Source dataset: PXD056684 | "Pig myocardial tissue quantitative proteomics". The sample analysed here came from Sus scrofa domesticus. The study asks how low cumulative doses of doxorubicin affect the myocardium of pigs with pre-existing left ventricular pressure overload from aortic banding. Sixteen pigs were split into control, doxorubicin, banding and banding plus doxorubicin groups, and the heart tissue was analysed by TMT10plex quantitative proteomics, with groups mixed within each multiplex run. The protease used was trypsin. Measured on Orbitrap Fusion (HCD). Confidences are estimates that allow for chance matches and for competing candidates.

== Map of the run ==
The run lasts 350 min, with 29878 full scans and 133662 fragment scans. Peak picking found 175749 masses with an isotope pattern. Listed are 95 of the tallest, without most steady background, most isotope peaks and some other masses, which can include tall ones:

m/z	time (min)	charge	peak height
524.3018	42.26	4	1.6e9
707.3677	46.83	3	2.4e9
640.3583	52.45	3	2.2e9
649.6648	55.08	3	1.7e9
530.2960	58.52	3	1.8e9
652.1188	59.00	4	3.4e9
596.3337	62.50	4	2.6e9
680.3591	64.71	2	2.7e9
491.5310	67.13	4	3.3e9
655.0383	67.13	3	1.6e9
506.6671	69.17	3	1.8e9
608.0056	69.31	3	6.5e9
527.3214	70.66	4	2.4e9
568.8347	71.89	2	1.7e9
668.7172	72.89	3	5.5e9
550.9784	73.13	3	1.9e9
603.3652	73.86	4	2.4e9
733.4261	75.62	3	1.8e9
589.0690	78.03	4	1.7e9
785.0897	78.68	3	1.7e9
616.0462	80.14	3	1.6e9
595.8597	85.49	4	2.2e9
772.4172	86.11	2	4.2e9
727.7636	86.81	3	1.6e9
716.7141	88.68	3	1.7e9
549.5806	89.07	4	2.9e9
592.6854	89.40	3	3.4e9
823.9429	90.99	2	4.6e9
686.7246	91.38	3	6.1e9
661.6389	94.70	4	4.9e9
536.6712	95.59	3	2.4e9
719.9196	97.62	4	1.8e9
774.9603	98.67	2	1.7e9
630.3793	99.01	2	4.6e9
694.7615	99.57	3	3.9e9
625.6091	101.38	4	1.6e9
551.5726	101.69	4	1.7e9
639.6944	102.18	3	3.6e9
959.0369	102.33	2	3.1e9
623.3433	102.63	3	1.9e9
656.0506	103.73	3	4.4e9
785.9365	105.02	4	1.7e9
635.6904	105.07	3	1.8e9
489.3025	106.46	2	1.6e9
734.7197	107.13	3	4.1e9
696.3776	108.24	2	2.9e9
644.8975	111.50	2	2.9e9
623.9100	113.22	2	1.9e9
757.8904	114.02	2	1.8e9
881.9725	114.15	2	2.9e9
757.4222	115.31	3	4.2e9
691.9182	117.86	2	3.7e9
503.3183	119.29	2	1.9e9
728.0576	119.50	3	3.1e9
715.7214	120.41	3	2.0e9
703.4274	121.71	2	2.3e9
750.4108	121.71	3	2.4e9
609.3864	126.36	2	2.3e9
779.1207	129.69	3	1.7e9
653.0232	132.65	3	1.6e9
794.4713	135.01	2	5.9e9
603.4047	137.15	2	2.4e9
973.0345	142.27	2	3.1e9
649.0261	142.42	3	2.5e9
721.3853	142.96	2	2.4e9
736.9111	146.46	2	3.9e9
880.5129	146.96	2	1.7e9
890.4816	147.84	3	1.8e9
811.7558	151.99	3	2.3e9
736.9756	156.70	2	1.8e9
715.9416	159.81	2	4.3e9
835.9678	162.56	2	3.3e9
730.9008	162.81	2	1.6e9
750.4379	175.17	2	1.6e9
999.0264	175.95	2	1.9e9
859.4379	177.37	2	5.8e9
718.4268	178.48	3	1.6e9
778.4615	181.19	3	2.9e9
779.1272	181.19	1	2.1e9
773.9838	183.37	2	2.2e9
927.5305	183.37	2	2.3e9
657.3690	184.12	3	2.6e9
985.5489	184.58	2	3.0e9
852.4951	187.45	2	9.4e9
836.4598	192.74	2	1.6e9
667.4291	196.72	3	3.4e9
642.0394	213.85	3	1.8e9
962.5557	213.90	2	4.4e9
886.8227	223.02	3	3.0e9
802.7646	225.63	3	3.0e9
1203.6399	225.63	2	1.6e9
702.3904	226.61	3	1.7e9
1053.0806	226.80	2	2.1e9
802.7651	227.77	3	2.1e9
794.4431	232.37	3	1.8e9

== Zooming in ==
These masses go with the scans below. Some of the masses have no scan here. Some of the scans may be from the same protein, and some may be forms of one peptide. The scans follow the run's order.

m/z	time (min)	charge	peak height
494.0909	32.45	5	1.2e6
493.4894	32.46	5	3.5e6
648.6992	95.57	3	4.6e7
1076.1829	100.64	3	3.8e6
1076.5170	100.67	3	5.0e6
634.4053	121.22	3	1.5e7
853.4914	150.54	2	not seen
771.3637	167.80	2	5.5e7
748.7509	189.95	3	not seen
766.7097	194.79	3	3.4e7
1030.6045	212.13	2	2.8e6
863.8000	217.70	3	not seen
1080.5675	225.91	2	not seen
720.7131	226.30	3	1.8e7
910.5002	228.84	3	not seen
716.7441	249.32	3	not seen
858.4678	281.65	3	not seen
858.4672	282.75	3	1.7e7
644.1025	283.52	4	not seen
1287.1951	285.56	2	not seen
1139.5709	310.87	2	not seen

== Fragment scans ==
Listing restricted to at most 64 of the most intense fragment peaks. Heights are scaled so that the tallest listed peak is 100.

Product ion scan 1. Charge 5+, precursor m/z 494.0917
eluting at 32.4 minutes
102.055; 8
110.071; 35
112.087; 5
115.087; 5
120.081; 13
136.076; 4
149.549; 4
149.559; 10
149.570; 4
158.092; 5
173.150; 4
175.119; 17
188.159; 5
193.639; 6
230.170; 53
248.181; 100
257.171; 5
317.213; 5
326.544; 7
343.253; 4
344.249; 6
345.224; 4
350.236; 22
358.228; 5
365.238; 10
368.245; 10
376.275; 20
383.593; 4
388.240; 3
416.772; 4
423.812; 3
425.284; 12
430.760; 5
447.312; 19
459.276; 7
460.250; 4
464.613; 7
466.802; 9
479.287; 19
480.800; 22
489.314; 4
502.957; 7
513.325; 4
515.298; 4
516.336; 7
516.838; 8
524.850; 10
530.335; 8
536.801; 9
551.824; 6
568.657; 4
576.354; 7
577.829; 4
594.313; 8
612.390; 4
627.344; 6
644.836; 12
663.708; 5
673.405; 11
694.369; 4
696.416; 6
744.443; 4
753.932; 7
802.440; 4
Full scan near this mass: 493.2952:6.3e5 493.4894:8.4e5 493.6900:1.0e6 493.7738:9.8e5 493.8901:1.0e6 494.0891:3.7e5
Assignments: y_1 +K[TMT6plex] = 376.275 | y_2 +A = 447.312 | y_3 +E = 576.354 | y_4 +P = 673.405 | y_5 +A = 744.443 | y_7²⁺ +GR = 479.287 | y_8²⁺ +D = 536.801 | y_9²⁺ +D = 594.313 | y_10²⁺ +T = 644.836 | y_11²⁺ +V = 694.369 | b_1²⁺ +[TMT6plex]-R = 193.639 | b_5²⁺ = 425.284 | b_6²⁺ +Q = 489.314 | b_6³⁺ = 326.544 | b_10²⁺ = 696.416 | b_10³⁺ = 464.613 | b_11²⁺ +D = 753.932 | b_11³⁺ = 502.957 | b_4-NH3²⁺ = 368.245 | b_5-NH3²⁺ = 416.772 | b_6-NH3²⁺ = 480.800 | b_7-NH3²⁺ = 530.335 | imm E = 102.055 | imm R-NH3 = 112.087 | intact tag = 230.170
Leading candidate: [TMT6plex]-RPLRPQVVTDDGRAPEAK[TMT6plex] at M+3
Confidence: 99%

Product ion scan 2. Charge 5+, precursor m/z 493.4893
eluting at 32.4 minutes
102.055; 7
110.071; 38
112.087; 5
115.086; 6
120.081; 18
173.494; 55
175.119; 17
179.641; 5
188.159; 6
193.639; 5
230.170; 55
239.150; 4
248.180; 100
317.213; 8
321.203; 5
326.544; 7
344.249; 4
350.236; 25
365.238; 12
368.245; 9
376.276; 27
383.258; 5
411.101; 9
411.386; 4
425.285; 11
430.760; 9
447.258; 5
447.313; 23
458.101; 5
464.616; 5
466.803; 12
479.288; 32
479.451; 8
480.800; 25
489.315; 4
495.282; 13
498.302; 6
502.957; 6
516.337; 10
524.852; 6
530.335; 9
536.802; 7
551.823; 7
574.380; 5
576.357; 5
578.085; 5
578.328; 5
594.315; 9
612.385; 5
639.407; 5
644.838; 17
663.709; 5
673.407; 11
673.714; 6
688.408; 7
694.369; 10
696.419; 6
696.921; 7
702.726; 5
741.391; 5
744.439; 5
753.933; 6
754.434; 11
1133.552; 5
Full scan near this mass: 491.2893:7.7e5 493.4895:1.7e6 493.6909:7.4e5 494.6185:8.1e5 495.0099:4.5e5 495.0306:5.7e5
Assignments: y_1 +K[TMT6plex] = 376.276 | y_2 +A = 447.313 | y_3 +E = 576.357 | y_4 +P = 673.407 | y_5 +A = 744.439 | y_7²⁺ +GR = 479.288 | y_8²⁺ +D = 536.802 | y_9²⁺ +D = 594.315 | y_10²⁺ +T = 644.838 | y_11²⁺ +V = 694.369 | b_1²⁺ +[TMT6plex]-R = 193.639 | b_5²⁺ = 425.285 | b_6²⁺ +Q = 489.315 | b_6³⁺ = 326.544 | b_10²⁺ = 696.419 | b_10³⁺ = 464.616 | b_11²⁺ +D = 753.933 | b_11³⁺ = 502.957 | b_4-NH3²⁺ = 368.245 | b_6-NH3²⁺ = 480.800 | b_7-NH3²⁺ = 530.335 | imm E = 102.055 | imm R-NH3 = 112.087 | intact tag = 230.170 | b_10²⁺ M+1 = 696.921
Leading candidate: [TMT6plex]-RPLRPQVVTDDGRAPEAK[TMT6plex]
Confidence: 99%

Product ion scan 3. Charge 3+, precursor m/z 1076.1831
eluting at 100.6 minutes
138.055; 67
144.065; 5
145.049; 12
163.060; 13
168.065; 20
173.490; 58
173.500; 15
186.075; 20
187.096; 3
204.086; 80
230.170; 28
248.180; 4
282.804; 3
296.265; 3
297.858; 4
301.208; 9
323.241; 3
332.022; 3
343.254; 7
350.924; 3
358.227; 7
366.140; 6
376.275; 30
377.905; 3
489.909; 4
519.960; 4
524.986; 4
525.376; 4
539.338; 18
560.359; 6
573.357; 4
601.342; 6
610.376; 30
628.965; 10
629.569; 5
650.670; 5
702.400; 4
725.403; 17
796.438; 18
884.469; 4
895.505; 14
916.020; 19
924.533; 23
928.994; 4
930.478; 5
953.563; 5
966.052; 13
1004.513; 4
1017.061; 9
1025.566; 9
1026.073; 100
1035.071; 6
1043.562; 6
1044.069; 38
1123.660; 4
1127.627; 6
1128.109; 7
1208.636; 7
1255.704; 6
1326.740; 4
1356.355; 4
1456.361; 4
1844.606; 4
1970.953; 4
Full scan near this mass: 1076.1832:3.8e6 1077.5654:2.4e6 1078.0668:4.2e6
Assignments: y_1 +K[TMT6plex] = 376.275 | y_2 +Y = 539.338 | y_3 +A = 610.376 | y_4 +D = 725.403 | y_5 +A = 796.438 | y_6 +V = 895.505 | b_1 +[TMT6plex]-A = 301.208 | b_2 +G = 358.227 | b_8 = 953.563 | b_10 +VA = 1123.660 | ox HexNAc fragment = 138.055 | ox HexNAc fragment = 144.065 | ox HexNAc-2H2O = 168.065 | ox HexNAc-H2O = 186.075 | ox HexNAc = 204.086 | ox HexHexNAc = 366.140 | Y0²⁺ = 924.533 | Y1²⁺ = 1026.073 | Y2²⁺ = 1127.627 | Y3²⁺ = 1208.636 | intact tag = 230.170
Leading candidate: [TMT6plex]-AGPN[Glycan:HexNAc2Hex6]GTLLVADAYK[TMT6plex]
Confidence: 90%

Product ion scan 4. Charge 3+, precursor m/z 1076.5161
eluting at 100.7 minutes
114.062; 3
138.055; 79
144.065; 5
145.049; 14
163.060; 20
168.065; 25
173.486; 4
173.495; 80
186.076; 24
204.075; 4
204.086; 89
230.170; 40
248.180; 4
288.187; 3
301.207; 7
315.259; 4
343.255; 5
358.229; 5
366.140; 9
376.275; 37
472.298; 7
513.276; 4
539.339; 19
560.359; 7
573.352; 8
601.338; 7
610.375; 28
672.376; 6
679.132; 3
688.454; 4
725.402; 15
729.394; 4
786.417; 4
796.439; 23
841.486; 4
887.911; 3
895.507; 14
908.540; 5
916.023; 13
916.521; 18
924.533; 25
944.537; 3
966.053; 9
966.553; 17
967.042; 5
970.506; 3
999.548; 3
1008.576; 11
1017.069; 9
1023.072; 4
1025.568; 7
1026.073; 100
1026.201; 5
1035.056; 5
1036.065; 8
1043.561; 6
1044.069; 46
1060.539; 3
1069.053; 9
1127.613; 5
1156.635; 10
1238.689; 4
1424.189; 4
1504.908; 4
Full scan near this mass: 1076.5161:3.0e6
Assignments: y_1 +K[TMT6plex] = 376.275 | y_2 +Y = 539.339 | y_3 +A = 610.375 | y_4 +D = 725.402 | y_5 +A = 796.439 | y_6 +V = 895.507 | b_1 +[TMT6plex]-A = 301.207 | b_2 +G = 358.229 | b_11 = 1238.689 | ox HexNAc fragment = 138.055 | ox HexNAc fragment = 144.065 | ox HexNAc-2H2O = 168.065 | ox HexNAc-H2O = 186.076 | ox HexNAc = 204.086 | ox HexHexNAc = 366.140 | Y0²⁺ = 924.533 | Y1²⁺ = 1026.073 | Y2²⁺ = 1127.613 | intact tag = 230.170
Leading candidate: [TMT6plex]-AGPN[Glycan:HexNAc2Hex6]GTLLVADAYK[TMT6plex] at M+1
Confidence: 90%

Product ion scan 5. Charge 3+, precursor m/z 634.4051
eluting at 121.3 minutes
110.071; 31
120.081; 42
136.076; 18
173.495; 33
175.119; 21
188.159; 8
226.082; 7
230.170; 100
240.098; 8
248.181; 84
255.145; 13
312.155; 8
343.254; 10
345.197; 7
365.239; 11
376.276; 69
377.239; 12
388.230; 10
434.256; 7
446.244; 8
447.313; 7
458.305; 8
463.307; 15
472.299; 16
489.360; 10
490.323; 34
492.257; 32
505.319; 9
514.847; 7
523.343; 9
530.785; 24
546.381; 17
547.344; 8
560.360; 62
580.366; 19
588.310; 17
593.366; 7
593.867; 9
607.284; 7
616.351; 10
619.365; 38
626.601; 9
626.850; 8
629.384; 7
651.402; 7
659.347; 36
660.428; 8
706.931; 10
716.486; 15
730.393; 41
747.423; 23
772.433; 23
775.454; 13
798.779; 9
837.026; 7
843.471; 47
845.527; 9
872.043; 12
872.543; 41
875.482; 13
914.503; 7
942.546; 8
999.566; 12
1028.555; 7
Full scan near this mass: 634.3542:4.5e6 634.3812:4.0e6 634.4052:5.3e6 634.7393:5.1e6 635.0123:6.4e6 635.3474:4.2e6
Assignments: y_1 +K[TMT6plex] = 376.276 | y_2 +L = 489.360 | y_3 +G = 546.381 | y_5 +GI = 716.486 | y_6 +E = 845.527 | b_1 +[TMT6plex]-L = 343.254 | b_2 +E = 472.299 | b_6²⁺ = 593.366 | b_9²⁺ +GIG = 706.931 | intact tag = 230.170 | b_6²⁺ M+1 = 593.867
Leading candidate: [TMT6plex]-LENK[TMT6plex]IEGIGLK[TMT6plex]
Confidence: 90%
Probably co-isolated: [TMT6plex]-FLEQQNAALAAEVNR [z=3] - y_1 = 175.119 | y_3 = 388.230 | b_2 = 490.323 | y_5 = 588.310 | b_3 = 619.365 | y_6 = 659.347 | b_4 = 747.423 | y_7 = 772.433 | y_8 = 843.471 | b_5 = 875.482 | y_9 = 914.503 | y_10 = 1028.555

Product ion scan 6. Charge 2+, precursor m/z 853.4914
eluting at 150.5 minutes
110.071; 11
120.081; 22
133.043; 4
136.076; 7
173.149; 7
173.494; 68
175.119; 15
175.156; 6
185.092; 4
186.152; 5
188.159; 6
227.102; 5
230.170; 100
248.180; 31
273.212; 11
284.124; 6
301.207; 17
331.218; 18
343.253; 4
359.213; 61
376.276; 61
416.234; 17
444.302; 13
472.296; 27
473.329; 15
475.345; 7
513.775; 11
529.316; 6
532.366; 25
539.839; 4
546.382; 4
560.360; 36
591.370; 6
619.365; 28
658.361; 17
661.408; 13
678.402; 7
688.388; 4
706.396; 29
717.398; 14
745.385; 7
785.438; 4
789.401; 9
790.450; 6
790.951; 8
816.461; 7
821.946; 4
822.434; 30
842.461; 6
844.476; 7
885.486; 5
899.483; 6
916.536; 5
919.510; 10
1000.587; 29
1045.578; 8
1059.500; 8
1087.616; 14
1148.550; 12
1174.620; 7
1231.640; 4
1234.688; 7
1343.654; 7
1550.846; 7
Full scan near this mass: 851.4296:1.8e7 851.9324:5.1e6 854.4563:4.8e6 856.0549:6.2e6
Assignments: y_1 +K[TMT6plex] = 376.276 | y_2 +V = 475.345 | y_3 +G = 532.366 | y_4 +E = 661.408 | y_5 +E = 790.450 | y_7 +PL = 1000.587 | y_8 +S = 1087.616 | y_9 +F = 1234.688 | b_1 +[TMT6plex]-E = 359.213 | b_2 +I = 472.296 | b_3 +F = 619.365 | b_4 +S = 706.396 | b_6 +PL = 916.536 | b_7 +E = 1045.578 | b_8 +E = 1174.620 | b_9 +G = 1231.640 | b_4-H2O = 688.388 | b_5-H2O = 785.438 | a_1 = 331.218 | a_2 = 444.302 | a_3 = 591.370 | a_4 = 678.402 | internal SP = 185.092 | imm F = 120.081 | intact tag = 230.170
Leading candidate: [TMT6plex]-EIFSPLEEGVK[TMT6plex]
Confidence: 99%

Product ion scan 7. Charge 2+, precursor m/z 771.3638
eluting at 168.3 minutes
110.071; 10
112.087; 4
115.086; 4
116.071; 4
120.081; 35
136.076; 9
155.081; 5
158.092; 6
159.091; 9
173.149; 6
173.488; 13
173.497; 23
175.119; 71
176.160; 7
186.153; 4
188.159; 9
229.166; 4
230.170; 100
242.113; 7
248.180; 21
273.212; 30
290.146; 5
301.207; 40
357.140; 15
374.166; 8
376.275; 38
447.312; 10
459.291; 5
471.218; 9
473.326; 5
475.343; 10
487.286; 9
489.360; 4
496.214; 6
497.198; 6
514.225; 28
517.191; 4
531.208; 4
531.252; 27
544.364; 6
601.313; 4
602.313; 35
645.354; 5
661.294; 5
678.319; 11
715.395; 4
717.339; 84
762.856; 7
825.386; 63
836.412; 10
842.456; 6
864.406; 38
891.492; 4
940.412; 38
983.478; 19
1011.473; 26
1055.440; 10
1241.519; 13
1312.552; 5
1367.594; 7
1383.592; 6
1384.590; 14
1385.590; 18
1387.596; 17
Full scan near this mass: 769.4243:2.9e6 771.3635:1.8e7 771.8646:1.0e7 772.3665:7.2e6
Assignments: y_1 +R = 175.119 | y_2 +D = 290.146 | y_5 +PGS = 531.252 | y_6 +F = 678.319 | y_7 +F = 825.386 | y_8 +D = 940.412 | y_9 +D = 1055.440 | y_10 +W = 1241.519 | b_1 +[TMT6plex]-A = 301.207 | b_2 +W = 487.286 | b_3 +D = 602.313 | b_4 +D = 717.339 | b_5 +F = 864.406 | b_6 +F = 1011.473 | y_1-NH3 = 158.092 | y_5-NH3 = 514.225 | y_6-NH3 = 661.294 | a_1 = 273.212 | a_2 = 459.291 | a_5 = 836.412 | a_6 = 983.478 | precursor-NH3²⁺ = 762.856 | internal PG = 155.081 | internal PGS = 242.113 | internal PGSD = 357.140 | imm R-NH3 = 112.087 | imm F = 120.081 | imm W = 159.091 | intact tag = 230.170
Leading candidate: [TMT6plex]-AWDDFFPGSDR
Confidence: 99%

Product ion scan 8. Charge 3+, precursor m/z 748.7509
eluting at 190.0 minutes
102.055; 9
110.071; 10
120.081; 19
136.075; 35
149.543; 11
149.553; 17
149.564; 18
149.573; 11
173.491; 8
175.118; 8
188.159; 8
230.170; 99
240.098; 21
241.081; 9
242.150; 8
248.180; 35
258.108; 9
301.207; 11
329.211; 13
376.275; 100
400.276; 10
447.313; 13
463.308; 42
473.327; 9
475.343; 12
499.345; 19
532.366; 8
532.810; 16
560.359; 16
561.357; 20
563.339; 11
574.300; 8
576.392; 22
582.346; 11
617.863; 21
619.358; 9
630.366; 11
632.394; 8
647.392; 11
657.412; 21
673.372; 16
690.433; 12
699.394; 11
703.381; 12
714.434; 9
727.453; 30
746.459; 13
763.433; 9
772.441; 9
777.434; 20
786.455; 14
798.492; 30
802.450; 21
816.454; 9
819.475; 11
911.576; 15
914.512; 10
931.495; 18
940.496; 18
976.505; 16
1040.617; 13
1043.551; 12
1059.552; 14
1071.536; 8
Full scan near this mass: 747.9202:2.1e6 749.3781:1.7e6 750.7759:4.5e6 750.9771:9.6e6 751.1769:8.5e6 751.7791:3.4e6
Assignments: y_1 +K[TMT6plex] = 376.275 | y_2 +S = 463.308 | y_3 +I = 576.392 | y_4 +N = 690.433 | y_5 +E = 819.475 | b_2 +[TMT6plex]-GI = 400.276 | b_3 +V = 499.345 | b_5 +LD = 727.453 | b_6 +A = 798.492 | b_7 +L = 911.576 | b_8 +E = 1040.617 | y_5-NH3 = 802.450 | y_6-NH3 = 931.495 | y_7-NH3 = 1059.552 | imm E = 102.055 | intact tag = 230.170
Leading candidate: [TMT6plex]-GIVLDALEQQEENISK[TMT6plex]
Confidence: 99%

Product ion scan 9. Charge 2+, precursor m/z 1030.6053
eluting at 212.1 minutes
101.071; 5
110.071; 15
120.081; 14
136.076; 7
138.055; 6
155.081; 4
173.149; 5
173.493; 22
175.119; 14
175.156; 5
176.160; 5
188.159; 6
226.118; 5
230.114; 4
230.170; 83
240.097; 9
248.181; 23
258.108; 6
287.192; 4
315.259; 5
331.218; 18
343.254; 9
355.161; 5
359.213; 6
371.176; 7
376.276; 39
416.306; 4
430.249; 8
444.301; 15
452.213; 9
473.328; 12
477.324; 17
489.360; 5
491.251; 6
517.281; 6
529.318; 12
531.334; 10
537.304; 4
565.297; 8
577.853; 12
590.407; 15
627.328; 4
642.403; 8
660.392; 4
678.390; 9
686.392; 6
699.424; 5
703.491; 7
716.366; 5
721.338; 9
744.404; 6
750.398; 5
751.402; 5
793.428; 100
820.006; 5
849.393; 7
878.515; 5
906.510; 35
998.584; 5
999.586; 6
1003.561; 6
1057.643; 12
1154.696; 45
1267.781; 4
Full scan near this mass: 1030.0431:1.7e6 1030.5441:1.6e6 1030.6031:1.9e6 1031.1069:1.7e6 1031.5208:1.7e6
Assignments: y_1 +K[TMT6plex] = 376.276 | y_2 +T = 477.324 | y_3 +L = 590.407 | y_4 +I = 703.491 | y_7 +PQE = 1057.643 | y_8 +P = 1154.696 | y_8²⁺ = 577.853 | y_9 +I = 1267.781 | b_1 +[TMT6plex]-T = 331.218 | b_2 +I = 444.301 | b_3 +S = 531.334 | b_5 +FD = 793.428 | b_6 +I = 906.510 | b_7 +P = 1003.561 | b_4-H2O = 660.392 | a_2 = 416.306 | a_6 = 878.515 | internal PQ = 226.118 | internal QE-CO = 230.114 | internal QE-H2O = 240.097 | internal QE = 258.108 | internal PQE = 355.161 | internal PPQE = 452.213 | internal PPQEI = 565.297 | imm Q = 101.071 | imm F = 120.081 | intact tag = 230.170
Leading candidate: [TMT6plex]-TISFDIPPQEILTK[TMT6plex]
Confidence: 99%

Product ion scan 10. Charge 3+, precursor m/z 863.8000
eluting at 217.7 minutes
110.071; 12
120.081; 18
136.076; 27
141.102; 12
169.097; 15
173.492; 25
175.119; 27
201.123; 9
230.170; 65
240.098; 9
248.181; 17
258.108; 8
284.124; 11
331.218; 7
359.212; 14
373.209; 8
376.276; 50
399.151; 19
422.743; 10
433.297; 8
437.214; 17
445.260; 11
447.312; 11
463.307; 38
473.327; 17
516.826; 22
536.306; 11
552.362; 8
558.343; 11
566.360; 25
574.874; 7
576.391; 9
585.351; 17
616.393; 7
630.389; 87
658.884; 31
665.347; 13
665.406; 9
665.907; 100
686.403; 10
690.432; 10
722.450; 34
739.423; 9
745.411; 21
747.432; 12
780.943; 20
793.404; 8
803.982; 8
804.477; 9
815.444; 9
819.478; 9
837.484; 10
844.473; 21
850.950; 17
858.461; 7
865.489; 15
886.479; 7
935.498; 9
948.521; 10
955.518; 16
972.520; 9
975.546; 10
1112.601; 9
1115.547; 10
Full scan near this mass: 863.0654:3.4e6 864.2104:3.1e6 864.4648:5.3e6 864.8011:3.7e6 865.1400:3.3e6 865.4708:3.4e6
Compared with scan 8, this peptide measures about 345.15 Da heavier. The peaks in common include scan 8's y_1, y_2, y_3, y_4 and y_5. Moved by the same mass: scan 8's b_2 to 745.411 (b_5 here), b_3 to 844.473 (b_6 here).
Assignments: y_1 +K[TMT6plex] = 376.276 | y_2 +S = 463.307 | y_3 +I = 576.391 | y_4 +N = 690.432 | y_5 +E = 819.478 | y_6 +E = 948.521 | b_1 +[TMT6plex]-T = 331.218 | b_5 = 745.411 | b_6 +V = 844.473 | intact tag = 230.170
Leading candidate: [TMT6plex]-TPM[Oxidation]GIVLDALEQQEENISK[TMT6plex]
Confidence: 99%
Probably co-isolated: [TMT6plex]-NTLQEANDILNNLK[TMT6plex]DFDR [z=3] - y_1 = 175.119 | y_3 = 437.214 | b_2 = 445.260 | b_3 = 558.343 | b_4 = 686.403 | b_5 = 815.444 | b_6 = 886.479 | b_8 = 1115.547

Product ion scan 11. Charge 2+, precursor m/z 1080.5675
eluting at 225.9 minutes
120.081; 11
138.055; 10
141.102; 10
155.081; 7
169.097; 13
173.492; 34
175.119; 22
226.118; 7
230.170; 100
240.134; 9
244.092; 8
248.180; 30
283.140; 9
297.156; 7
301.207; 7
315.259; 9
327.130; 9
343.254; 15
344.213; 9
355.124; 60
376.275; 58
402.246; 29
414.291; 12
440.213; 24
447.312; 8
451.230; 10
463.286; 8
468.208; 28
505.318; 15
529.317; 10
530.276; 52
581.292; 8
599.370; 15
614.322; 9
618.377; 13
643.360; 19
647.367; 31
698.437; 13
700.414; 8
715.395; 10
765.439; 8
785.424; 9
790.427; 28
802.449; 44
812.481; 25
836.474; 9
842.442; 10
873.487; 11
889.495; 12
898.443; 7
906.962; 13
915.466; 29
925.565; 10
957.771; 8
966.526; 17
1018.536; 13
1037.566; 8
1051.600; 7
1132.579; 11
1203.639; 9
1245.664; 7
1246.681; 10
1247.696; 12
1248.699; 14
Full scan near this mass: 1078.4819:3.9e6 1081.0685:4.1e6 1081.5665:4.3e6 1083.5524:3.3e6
Assignments: y_1 +R = 175.119 | y_3 +NI = 402.246 | y_5 +PD = 614.322 | y_8 +PGF = 915.466 | b_2 +[TMT6plex]-GG = 344.213 | b_4 +AD = 530.276 | b_5 +L = 643.360 | b_6 +F = 790.427 | b_7 +V = 889.495 | b_8 +E = 1018.536 | b_9 +N = 1132.579 | b_10 +L = 1245.664 | y_8-NH3 = 898.443 | internal GAD = 244.092 | internal PDN = 327.130 | internal PDNI = 440.213 | imm F = 120.081 | intact tag = 230.170
Leading candidate: [TMT6plex]-GGADLFVENLPGFPDNIR
Confidence: 99%

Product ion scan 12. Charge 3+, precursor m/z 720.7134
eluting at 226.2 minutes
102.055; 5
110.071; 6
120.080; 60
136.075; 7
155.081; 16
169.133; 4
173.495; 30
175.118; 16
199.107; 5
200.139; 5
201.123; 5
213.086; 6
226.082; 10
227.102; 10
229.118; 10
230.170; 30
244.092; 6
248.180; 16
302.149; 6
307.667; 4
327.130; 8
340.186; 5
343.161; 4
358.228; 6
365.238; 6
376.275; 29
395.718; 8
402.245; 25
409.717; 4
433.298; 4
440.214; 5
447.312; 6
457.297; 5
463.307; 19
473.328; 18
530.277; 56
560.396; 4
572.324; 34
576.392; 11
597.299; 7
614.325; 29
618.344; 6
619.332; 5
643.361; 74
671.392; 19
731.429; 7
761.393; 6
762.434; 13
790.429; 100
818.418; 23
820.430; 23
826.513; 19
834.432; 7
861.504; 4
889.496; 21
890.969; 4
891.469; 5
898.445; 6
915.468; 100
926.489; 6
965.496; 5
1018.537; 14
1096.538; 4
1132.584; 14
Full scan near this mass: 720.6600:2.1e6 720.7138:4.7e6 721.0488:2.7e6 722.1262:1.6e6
Same neutral mass as scan 11, at another charge and at about the same time. Recurring here: scan 11's b_6, b_7, b_8, b_9, y_1, y_3, y_5 and y_8.
Assignments: y_1 +R = 175.118 | y_3 +NI = 402.245 | y_5 +PD = 614.325 | y_5²⁺ = 307.667 | y_6 +F = 761.393 | y_7 +G = 818.418 | y_8 +P = 915.468 | b_4 = 530.277 | b_5 +L = 643.361 | b_6 +F = 790.429 | b_7 +V = 889.496 | b_8 +E = 1018.537 | b_9 +N = 1132.584 | y_5-NH3 = 597.299 | y_8-NH3 = 898.445 | a_6 = 762.434 | a_7 = 861.504 | internal PG = 155.081 | internal DL-CO = 201.123 | internal PD = 213.086 | internal EN-H2O = 226.082 | internal DL = 229.118 | internal EN = 244.092 | internal PGF = 302.149 | internal PDN = 327.130 | internal VEN = 343.161 | internal PDNI = 440.214 | imm E = 102.055 | imm F = 120.080 | intact tag = 230.170
Leading candidate: [TMT6plex]-GGADLFVENLPGFPDNIR
Confidence: 99%

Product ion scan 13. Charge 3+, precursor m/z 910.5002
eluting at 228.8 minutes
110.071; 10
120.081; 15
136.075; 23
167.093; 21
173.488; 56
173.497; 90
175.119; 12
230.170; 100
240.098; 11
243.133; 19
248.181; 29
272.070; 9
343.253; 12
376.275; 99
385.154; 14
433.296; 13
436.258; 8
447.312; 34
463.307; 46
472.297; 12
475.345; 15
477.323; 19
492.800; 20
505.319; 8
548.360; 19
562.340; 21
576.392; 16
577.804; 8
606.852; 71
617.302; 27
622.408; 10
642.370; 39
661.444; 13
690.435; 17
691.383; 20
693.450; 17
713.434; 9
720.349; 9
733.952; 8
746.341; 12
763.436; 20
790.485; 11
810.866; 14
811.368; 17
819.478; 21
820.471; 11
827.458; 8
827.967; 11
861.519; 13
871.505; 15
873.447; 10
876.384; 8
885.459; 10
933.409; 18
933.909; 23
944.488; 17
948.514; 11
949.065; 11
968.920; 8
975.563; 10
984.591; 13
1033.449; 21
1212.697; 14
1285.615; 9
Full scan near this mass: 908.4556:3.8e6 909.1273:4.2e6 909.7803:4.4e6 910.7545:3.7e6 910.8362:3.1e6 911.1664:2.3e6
Against scan 8, the neutral mass is about 485.25 Da heavier. Recurring here: scan 8's y_1, y_2, y_3, y_4 and y_5. Shifted by that mass: scan 8's b_3 to 984.591 (b_7 here), b_5 to 1212.697 (b_9 here).
Assignments: y_1 +K[TMT6plex] = 376.275 | y_2 +S = 463.307 | y_3 +I = 576.392 | y_4 +N = 690.435 | y_5 +E = 819.478 | y_6 +E = 948.514 | b_7 = 984.591 | b_7²⁺ = 492.800 | b_9 +LD = 1212.697 | b_9²⁺ = 606.852 | b_10²⁺ +A = 642.370 | b_12²⁺ +LE = 763.436 | b_13²⁺ +Q = 827.458 | intact tag = 230.170 | b_13²⁺ M+1 = 827.967
Leading candidate: [TMT6plex]-RTPMGIVLDALEQQEENISK[TMT6plex]
Confidence: 95%

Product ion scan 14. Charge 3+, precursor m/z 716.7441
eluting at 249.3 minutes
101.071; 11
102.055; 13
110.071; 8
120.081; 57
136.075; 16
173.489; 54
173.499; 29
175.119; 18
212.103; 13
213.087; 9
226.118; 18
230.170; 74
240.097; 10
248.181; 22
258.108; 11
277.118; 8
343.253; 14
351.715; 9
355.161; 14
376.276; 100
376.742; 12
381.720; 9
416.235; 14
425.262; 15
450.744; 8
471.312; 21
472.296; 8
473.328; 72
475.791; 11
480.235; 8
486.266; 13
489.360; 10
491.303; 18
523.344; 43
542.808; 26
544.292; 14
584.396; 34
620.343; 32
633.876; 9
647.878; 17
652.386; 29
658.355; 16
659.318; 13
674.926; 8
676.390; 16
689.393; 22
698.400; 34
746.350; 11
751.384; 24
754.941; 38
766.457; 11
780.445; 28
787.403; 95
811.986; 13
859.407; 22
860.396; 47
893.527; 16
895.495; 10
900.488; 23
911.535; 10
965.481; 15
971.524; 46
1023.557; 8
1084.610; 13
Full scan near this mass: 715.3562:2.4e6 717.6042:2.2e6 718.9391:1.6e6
Assignments: y_1 +R = 175.119 | y_3 +LH = 425.262 | y_6 +LLD = 766.457 | y_7 +E = 895.495 | y_8 +Q = 1023.557 | b_1 +[TMT6plex]-L = 343.253 | b_2 +Q = 471.312 | b_3 +L = 584.396 | b_6 +PTE = 911.535 | b_6-H2O = 893.527 | imm Q = 101.071 | imm E = 102.055 | imm H = 110.071 | intact tag = 230.170
Leading candidate: [TMT6plex]-LQLPTETLQELLDLHR
Confidence: 90%
Probably co-isolated: [TMT6plex]-ELADEIALVDVMEDK[TMT6plex] [z=3] - y_1 = 376.276 | b_2 = 472.296 | y_2 = 491.303 | y_3 = 620.343 | y_4 = 751.384 | b_5 = 787.403 | b_6 = 900.488 | y_6 = 965.481 | b_7 = 971.524 | b_8 = 1084.610

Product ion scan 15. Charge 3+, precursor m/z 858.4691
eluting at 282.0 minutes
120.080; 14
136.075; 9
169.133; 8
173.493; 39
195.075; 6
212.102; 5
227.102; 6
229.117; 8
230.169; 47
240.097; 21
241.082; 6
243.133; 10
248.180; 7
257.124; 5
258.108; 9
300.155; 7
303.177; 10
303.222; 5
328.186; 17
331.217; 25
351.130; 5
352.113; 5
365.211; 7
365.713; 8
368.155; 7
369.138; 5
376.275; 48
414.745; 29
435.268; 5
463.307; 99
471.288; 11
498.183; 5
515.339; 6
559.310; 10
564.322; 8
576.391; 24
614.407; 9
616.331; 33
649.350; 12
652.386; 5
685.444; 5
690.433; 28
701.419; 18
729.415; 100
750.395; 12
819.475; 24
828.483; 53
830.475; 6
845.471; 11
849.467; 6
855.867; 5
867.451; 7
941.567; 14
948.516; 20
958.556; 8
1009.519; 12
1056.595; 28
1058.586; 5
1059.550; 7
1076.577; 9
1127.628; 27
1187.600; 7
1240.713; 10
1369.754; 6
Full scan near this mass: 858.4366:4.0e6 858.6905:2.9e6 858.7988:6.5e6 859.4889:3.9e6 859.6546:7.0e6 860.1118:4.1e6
Against scan 10, this peptide measures about 15.99 Da lighter. Recurring here: that scan's b_1, y_1, y_2, y_3, y_4, y_5 and y_6. Moved by the same mass: scan 10's b_5 to 729.415, b_6 to 828.483.
Assignments: y_1 +K[TMT6plex] = 376.275 | y_2 +S = 463.307 | y_3 +I = 576.391 | y_4 +N = 690.433 | y_5 +E = 819.475 | y_6 +E = 948.516 | y_7 +Q = 1076.577 | b_1 +[TMT6plex]-T = 331.217 | b_3 +PM = 559.310 | b_4 +G = 616.331 | b_5 +I = 729.415 | b_6 +V = 828.483 | b_7 +L = 941.567 | b_8 +D = 1056.595 | b_9 +A = 1127.628 | b_10 +L = 1240.713 | b_11 +E = 1369.754 | y_7-NH3 = 1059.550 | y_8-NH3 = 1187.600 | y_11-H2O²⁺ = 750.395 | a_1 = 303.222 | a_5 = 701.419 | internal LD = 229.117 | internal EQ-H2O = 240.097 | internal LE = 243.133 | internal QQ = 257.124 | internal EQ = 258.108 | internal LDA = 300.155 | internal VLD = 328.186 | intact tag = 230.169
Leading candidate: [TMT6plex]-TPMGIVLDALEQQEENISK[TMT6plex]
Confidence: 99%

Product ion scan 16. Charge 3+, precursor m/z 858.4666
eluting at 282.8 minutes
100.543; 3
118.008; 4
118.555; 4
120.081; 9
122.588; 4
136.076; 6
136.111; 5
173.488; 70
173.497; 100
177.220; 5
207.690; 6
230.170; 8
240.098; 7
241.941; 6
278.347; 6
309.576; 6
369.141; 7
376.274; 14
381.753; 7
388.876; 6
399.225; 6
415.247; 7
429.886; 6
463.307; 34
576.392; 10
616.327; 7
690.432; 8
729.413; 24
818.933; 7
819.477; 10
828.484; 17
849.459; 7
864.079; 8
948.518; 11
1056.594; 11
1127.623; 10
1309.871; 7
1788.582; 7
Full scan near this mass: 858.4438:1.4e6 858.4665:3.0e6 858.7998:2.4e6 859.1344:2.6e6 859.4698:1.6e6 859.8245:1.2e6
The same precursor as scan 15. The peaks in common include that scan's b_8, b_9, y_1, y_2, y_3, y_4, y_5 and y_6.
Assignments: y_1 +K[TMT6plex] = 376.274 | y_2 +S = 463.307 | y_3 +I = 576.392 | y_4 +N = 690.432 | y_5 +E = 819.477 | y_6 +E = 948.518 | b_4 = 616.327 | b_5 +I = 729.413 | b_6 +V = 828.484 | b_8 +LD = 1056.594 | b_9 +A = 1127.623 | internal VLDA = 399.225 | intact tag = 230.170
Leading candidate: [TMT6plex]-TPMGIVLDALEQQEENISK[TMT6plex]
Confidence: 99%

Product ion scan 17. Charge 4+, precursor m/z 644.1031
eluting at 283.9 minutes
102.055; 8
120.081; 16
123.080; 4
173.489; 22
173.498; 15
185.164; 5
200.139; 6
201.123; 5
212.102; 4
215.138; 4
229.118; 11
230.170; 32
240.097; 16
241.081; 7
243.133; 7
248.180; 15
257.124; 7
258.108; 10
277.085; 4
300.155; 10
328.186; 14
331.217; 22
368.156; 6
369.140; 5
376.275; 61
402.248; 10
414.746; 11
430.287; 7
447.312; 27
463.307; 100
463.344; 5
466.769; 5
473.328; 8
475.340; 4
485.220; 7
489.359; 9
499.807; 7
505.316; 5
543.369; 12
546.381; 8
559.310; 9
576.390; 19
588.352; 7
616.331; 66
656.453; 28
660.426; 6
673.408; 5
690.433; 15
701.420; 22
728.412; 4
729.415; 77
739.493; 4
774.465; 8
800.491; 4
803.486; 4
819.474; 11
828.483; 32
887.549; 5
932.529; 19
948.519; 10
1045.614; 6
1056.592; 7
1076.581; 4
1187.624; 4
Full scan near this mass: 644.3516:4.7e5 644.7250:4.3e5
Same neutral mass as scan 15, in a different charge state, but 2 min later. Shared peaks include that scan's b_8, y_1, y_2, y_3, y_4, y_5, y_6 and y_7.
Assignments: y_1 +K[TMT6plex] = 376.275 | y_2 +S = 463.307 | y_3 +I = 576.390 | y_4 +N = 690.433 | y_5 +E = 819.474 | y_6 +E = 948.519 | y_7 +Q = 1076.581 | b_1 +[TMT6plex]-T = 331.217 | b_3 +PM = 559.310 | b_4 +G = 616.331 | b_5 +I = 729.415 | b_6 +V = 828.483 | b_8 +LD = 1056.592 | y_4-NH3 = 673.408 | a_5 = 701.420 | a_6 = 800.491 | internal IS = 201.123 | internal LE-CO = 215.138 | internal LD = 229.118 | internal EQ-H2O = 240.097 | internal LE = 243.133 | internal QQ = 257.124 | internal EQ = 258.108 | internal LDA = 300.155 | internal VLD = 328.186 | imm E = 102.055 | intact tag = 230.170
Leading candidate: [TMT6plex]-TPMGIVLDALEQQEENISK[TMT6plex]
Confidence: 99%

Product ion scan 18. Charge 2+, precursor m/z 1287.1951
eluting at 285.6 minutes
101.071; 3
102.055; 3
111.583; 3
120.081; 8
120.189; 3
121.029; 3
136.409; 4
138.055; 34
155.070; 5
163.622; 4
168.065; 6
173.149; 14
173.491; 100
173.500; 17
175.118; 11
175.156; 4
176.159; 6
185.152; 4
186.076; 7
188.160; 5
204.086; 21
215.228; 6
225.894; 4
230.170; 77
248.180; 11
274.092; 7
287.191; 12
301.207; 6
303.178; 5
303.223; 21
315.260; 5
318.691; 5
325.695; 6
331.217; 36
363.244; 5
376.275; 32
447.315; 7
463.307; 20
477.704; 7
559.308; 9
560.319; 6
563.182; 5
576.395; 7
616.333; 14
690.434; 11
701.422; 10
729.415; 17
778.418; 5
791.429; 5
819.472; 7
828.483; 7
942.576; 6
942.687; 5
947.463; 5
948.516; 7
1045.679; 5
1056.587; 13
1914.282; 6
The same neutral mass as scan 16, in a different charge state, but 3 min later. Recurring here: that scan's b_6, b_8, y_1, y_2, y_3, y_4, y_5 and y_6.
Assignments: y_1 +K[TMT6plex] = 376.275 | y_2 +S = 463.307 | y_3 +I = 576.395 | y_4 +N = 690.434 | y_5 +E = 819.472 | y_6 +E = 948.516 | b_1 +[TMT6plex]-T = 331.217 | b_3 +PM = 559.308 | b_4 +G = 616.333 | b_5 +I = 729.415 | b_6 +V = 828.483 | b_8 +LD = 1056.587 | a_1 = 303.223 | a_5 = 701.422 | imm Q = 101.071 | imm E = 102.055 | intact tag = 230.170
Leading candidate: [TMT6plex]-TPMGIVLDALEQQEENISK[TMT6plex]
Confidence: 99%

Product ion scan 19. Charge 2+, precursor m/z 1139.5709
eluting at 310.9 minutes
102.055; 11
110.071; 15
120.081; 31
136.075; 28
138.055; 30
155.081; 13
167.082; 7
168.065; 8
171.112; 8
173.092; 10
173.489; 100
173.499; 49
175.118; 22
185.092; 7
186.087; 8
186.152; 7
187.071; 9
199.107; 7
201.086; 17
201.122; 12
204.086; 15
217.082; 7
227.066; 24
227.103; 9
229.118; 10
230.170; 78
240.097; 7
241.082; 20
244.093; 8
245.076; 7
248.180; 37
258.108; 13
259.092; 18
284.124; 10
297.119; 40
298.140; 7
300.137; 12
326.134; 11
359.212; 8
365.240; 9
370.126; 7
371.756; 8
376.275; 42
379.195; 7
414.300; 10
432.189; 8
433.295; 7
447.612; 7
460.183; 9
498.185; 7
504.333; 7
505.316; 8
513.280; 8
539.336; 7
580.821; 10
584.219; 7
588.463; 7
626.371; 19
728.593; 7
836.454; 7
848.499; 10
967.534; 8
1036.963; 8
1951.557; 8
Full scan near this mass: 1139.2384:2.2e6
Assignments: no ion series assigned
Leading candidate: no confident match

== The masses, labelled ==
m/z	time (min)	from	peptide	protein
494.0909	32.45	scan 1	[TMT6plex]-RPLRPQVVTDDGRAPEAK[TMT6plex] at M+3	APMAP
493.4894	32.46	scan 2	[TMT6plex]-RPLRPQVVTDDGRAPEAK[TMT6plex]	APMAP
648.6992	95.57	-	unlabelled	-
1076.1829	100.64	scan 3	[TMT6plex]-AGPN[Glycan:HexNAc2Hex6]GTLLVADAYK[TMT6plex]	APMAP
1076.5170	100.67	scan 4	[TMT6plex]-AGPN[Glycan:HexNAc2Hex6]GTLLVADAYK[TMT6plex] at M+1	APMAP
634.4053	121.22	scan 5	[TMT6plex]-LENK[TMT6plex]IEGIGLK[TMT6plex]	ARL6IP5
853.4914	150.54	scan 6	[TMT6plex]-EIFSPLEEGVK[TMT6plex]	GBP1
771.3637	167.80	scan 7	[TMT6plex]-AWDDFFPGSDR	ARL6IP5
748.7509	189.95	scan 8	[TMT6plex]-GIVLDALEQQEENISK[TMT6plex]	ARL6IP5
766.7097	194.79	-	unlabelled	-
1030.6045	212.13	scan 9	[TMT6plex]-TISFDIPPQEILTK[TMT6plex]	STOM
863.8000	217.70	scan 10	[TMT6plex]-TPM[Oxidation]GIVLDALEQQEENISK[TMT6plex]	ARL6IP5
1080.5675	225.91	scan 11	[TMT6plex]-GGADLFVENLPGFPDNIR	APMAP
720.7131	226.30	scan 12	[TMT6plex]-GGADLFVENLPGFPDNIR	APMAP
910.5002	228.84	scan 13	[TMT6plex]-RTPMGIVLDALEQQEENISK[TMT6plex]	ARL6IP5
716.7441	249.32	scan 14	[TMT6plex]-LQLPTETLQELLDLHR	GBP1
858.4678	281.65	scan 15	[TMT6plex]-TPMGIVLDALEQQEENISK[TMT6plex]	ARL6IP5
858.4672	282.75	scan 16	[TMT6plex]-TPMGIVLDALEQQEENISK[TMT6plex]	ARL6IP5
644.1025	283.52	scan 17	[TMT6plex]-TPMGIVLDALEQQEENISK[TMT6plex]	ARL6IP5
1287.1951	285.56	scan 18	[TMT6plex]-TPMGIVLDALEQQEENISK[TMT6plex]	ARL6IP5
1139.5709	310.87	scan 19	unlabelled	-

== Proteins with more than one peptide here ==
- Scans 1, 2, 3, 4, 11 and 12: 3 peptides of Adipocyte plasma membrane-associated protein (APMAP, A0A287A6K7). These scans cover residues 218-235, 363-376 and 498-515 of its 622 residues.
- Scans 5, 7, 8, 10, 13, 15, 16, 17 and 18: 5 peptides of PRA1 family protein 3 (ARL6IP5, Q56P28). These scans cover residues 10-20 and 148-178 of its 188 residues.
- Scans 6 and 14: 2 peptides of Guanylate binding protein 1 (GBP1, W5TZE9). These scans cover residues 340-355 and 410-420 of its 590 residues.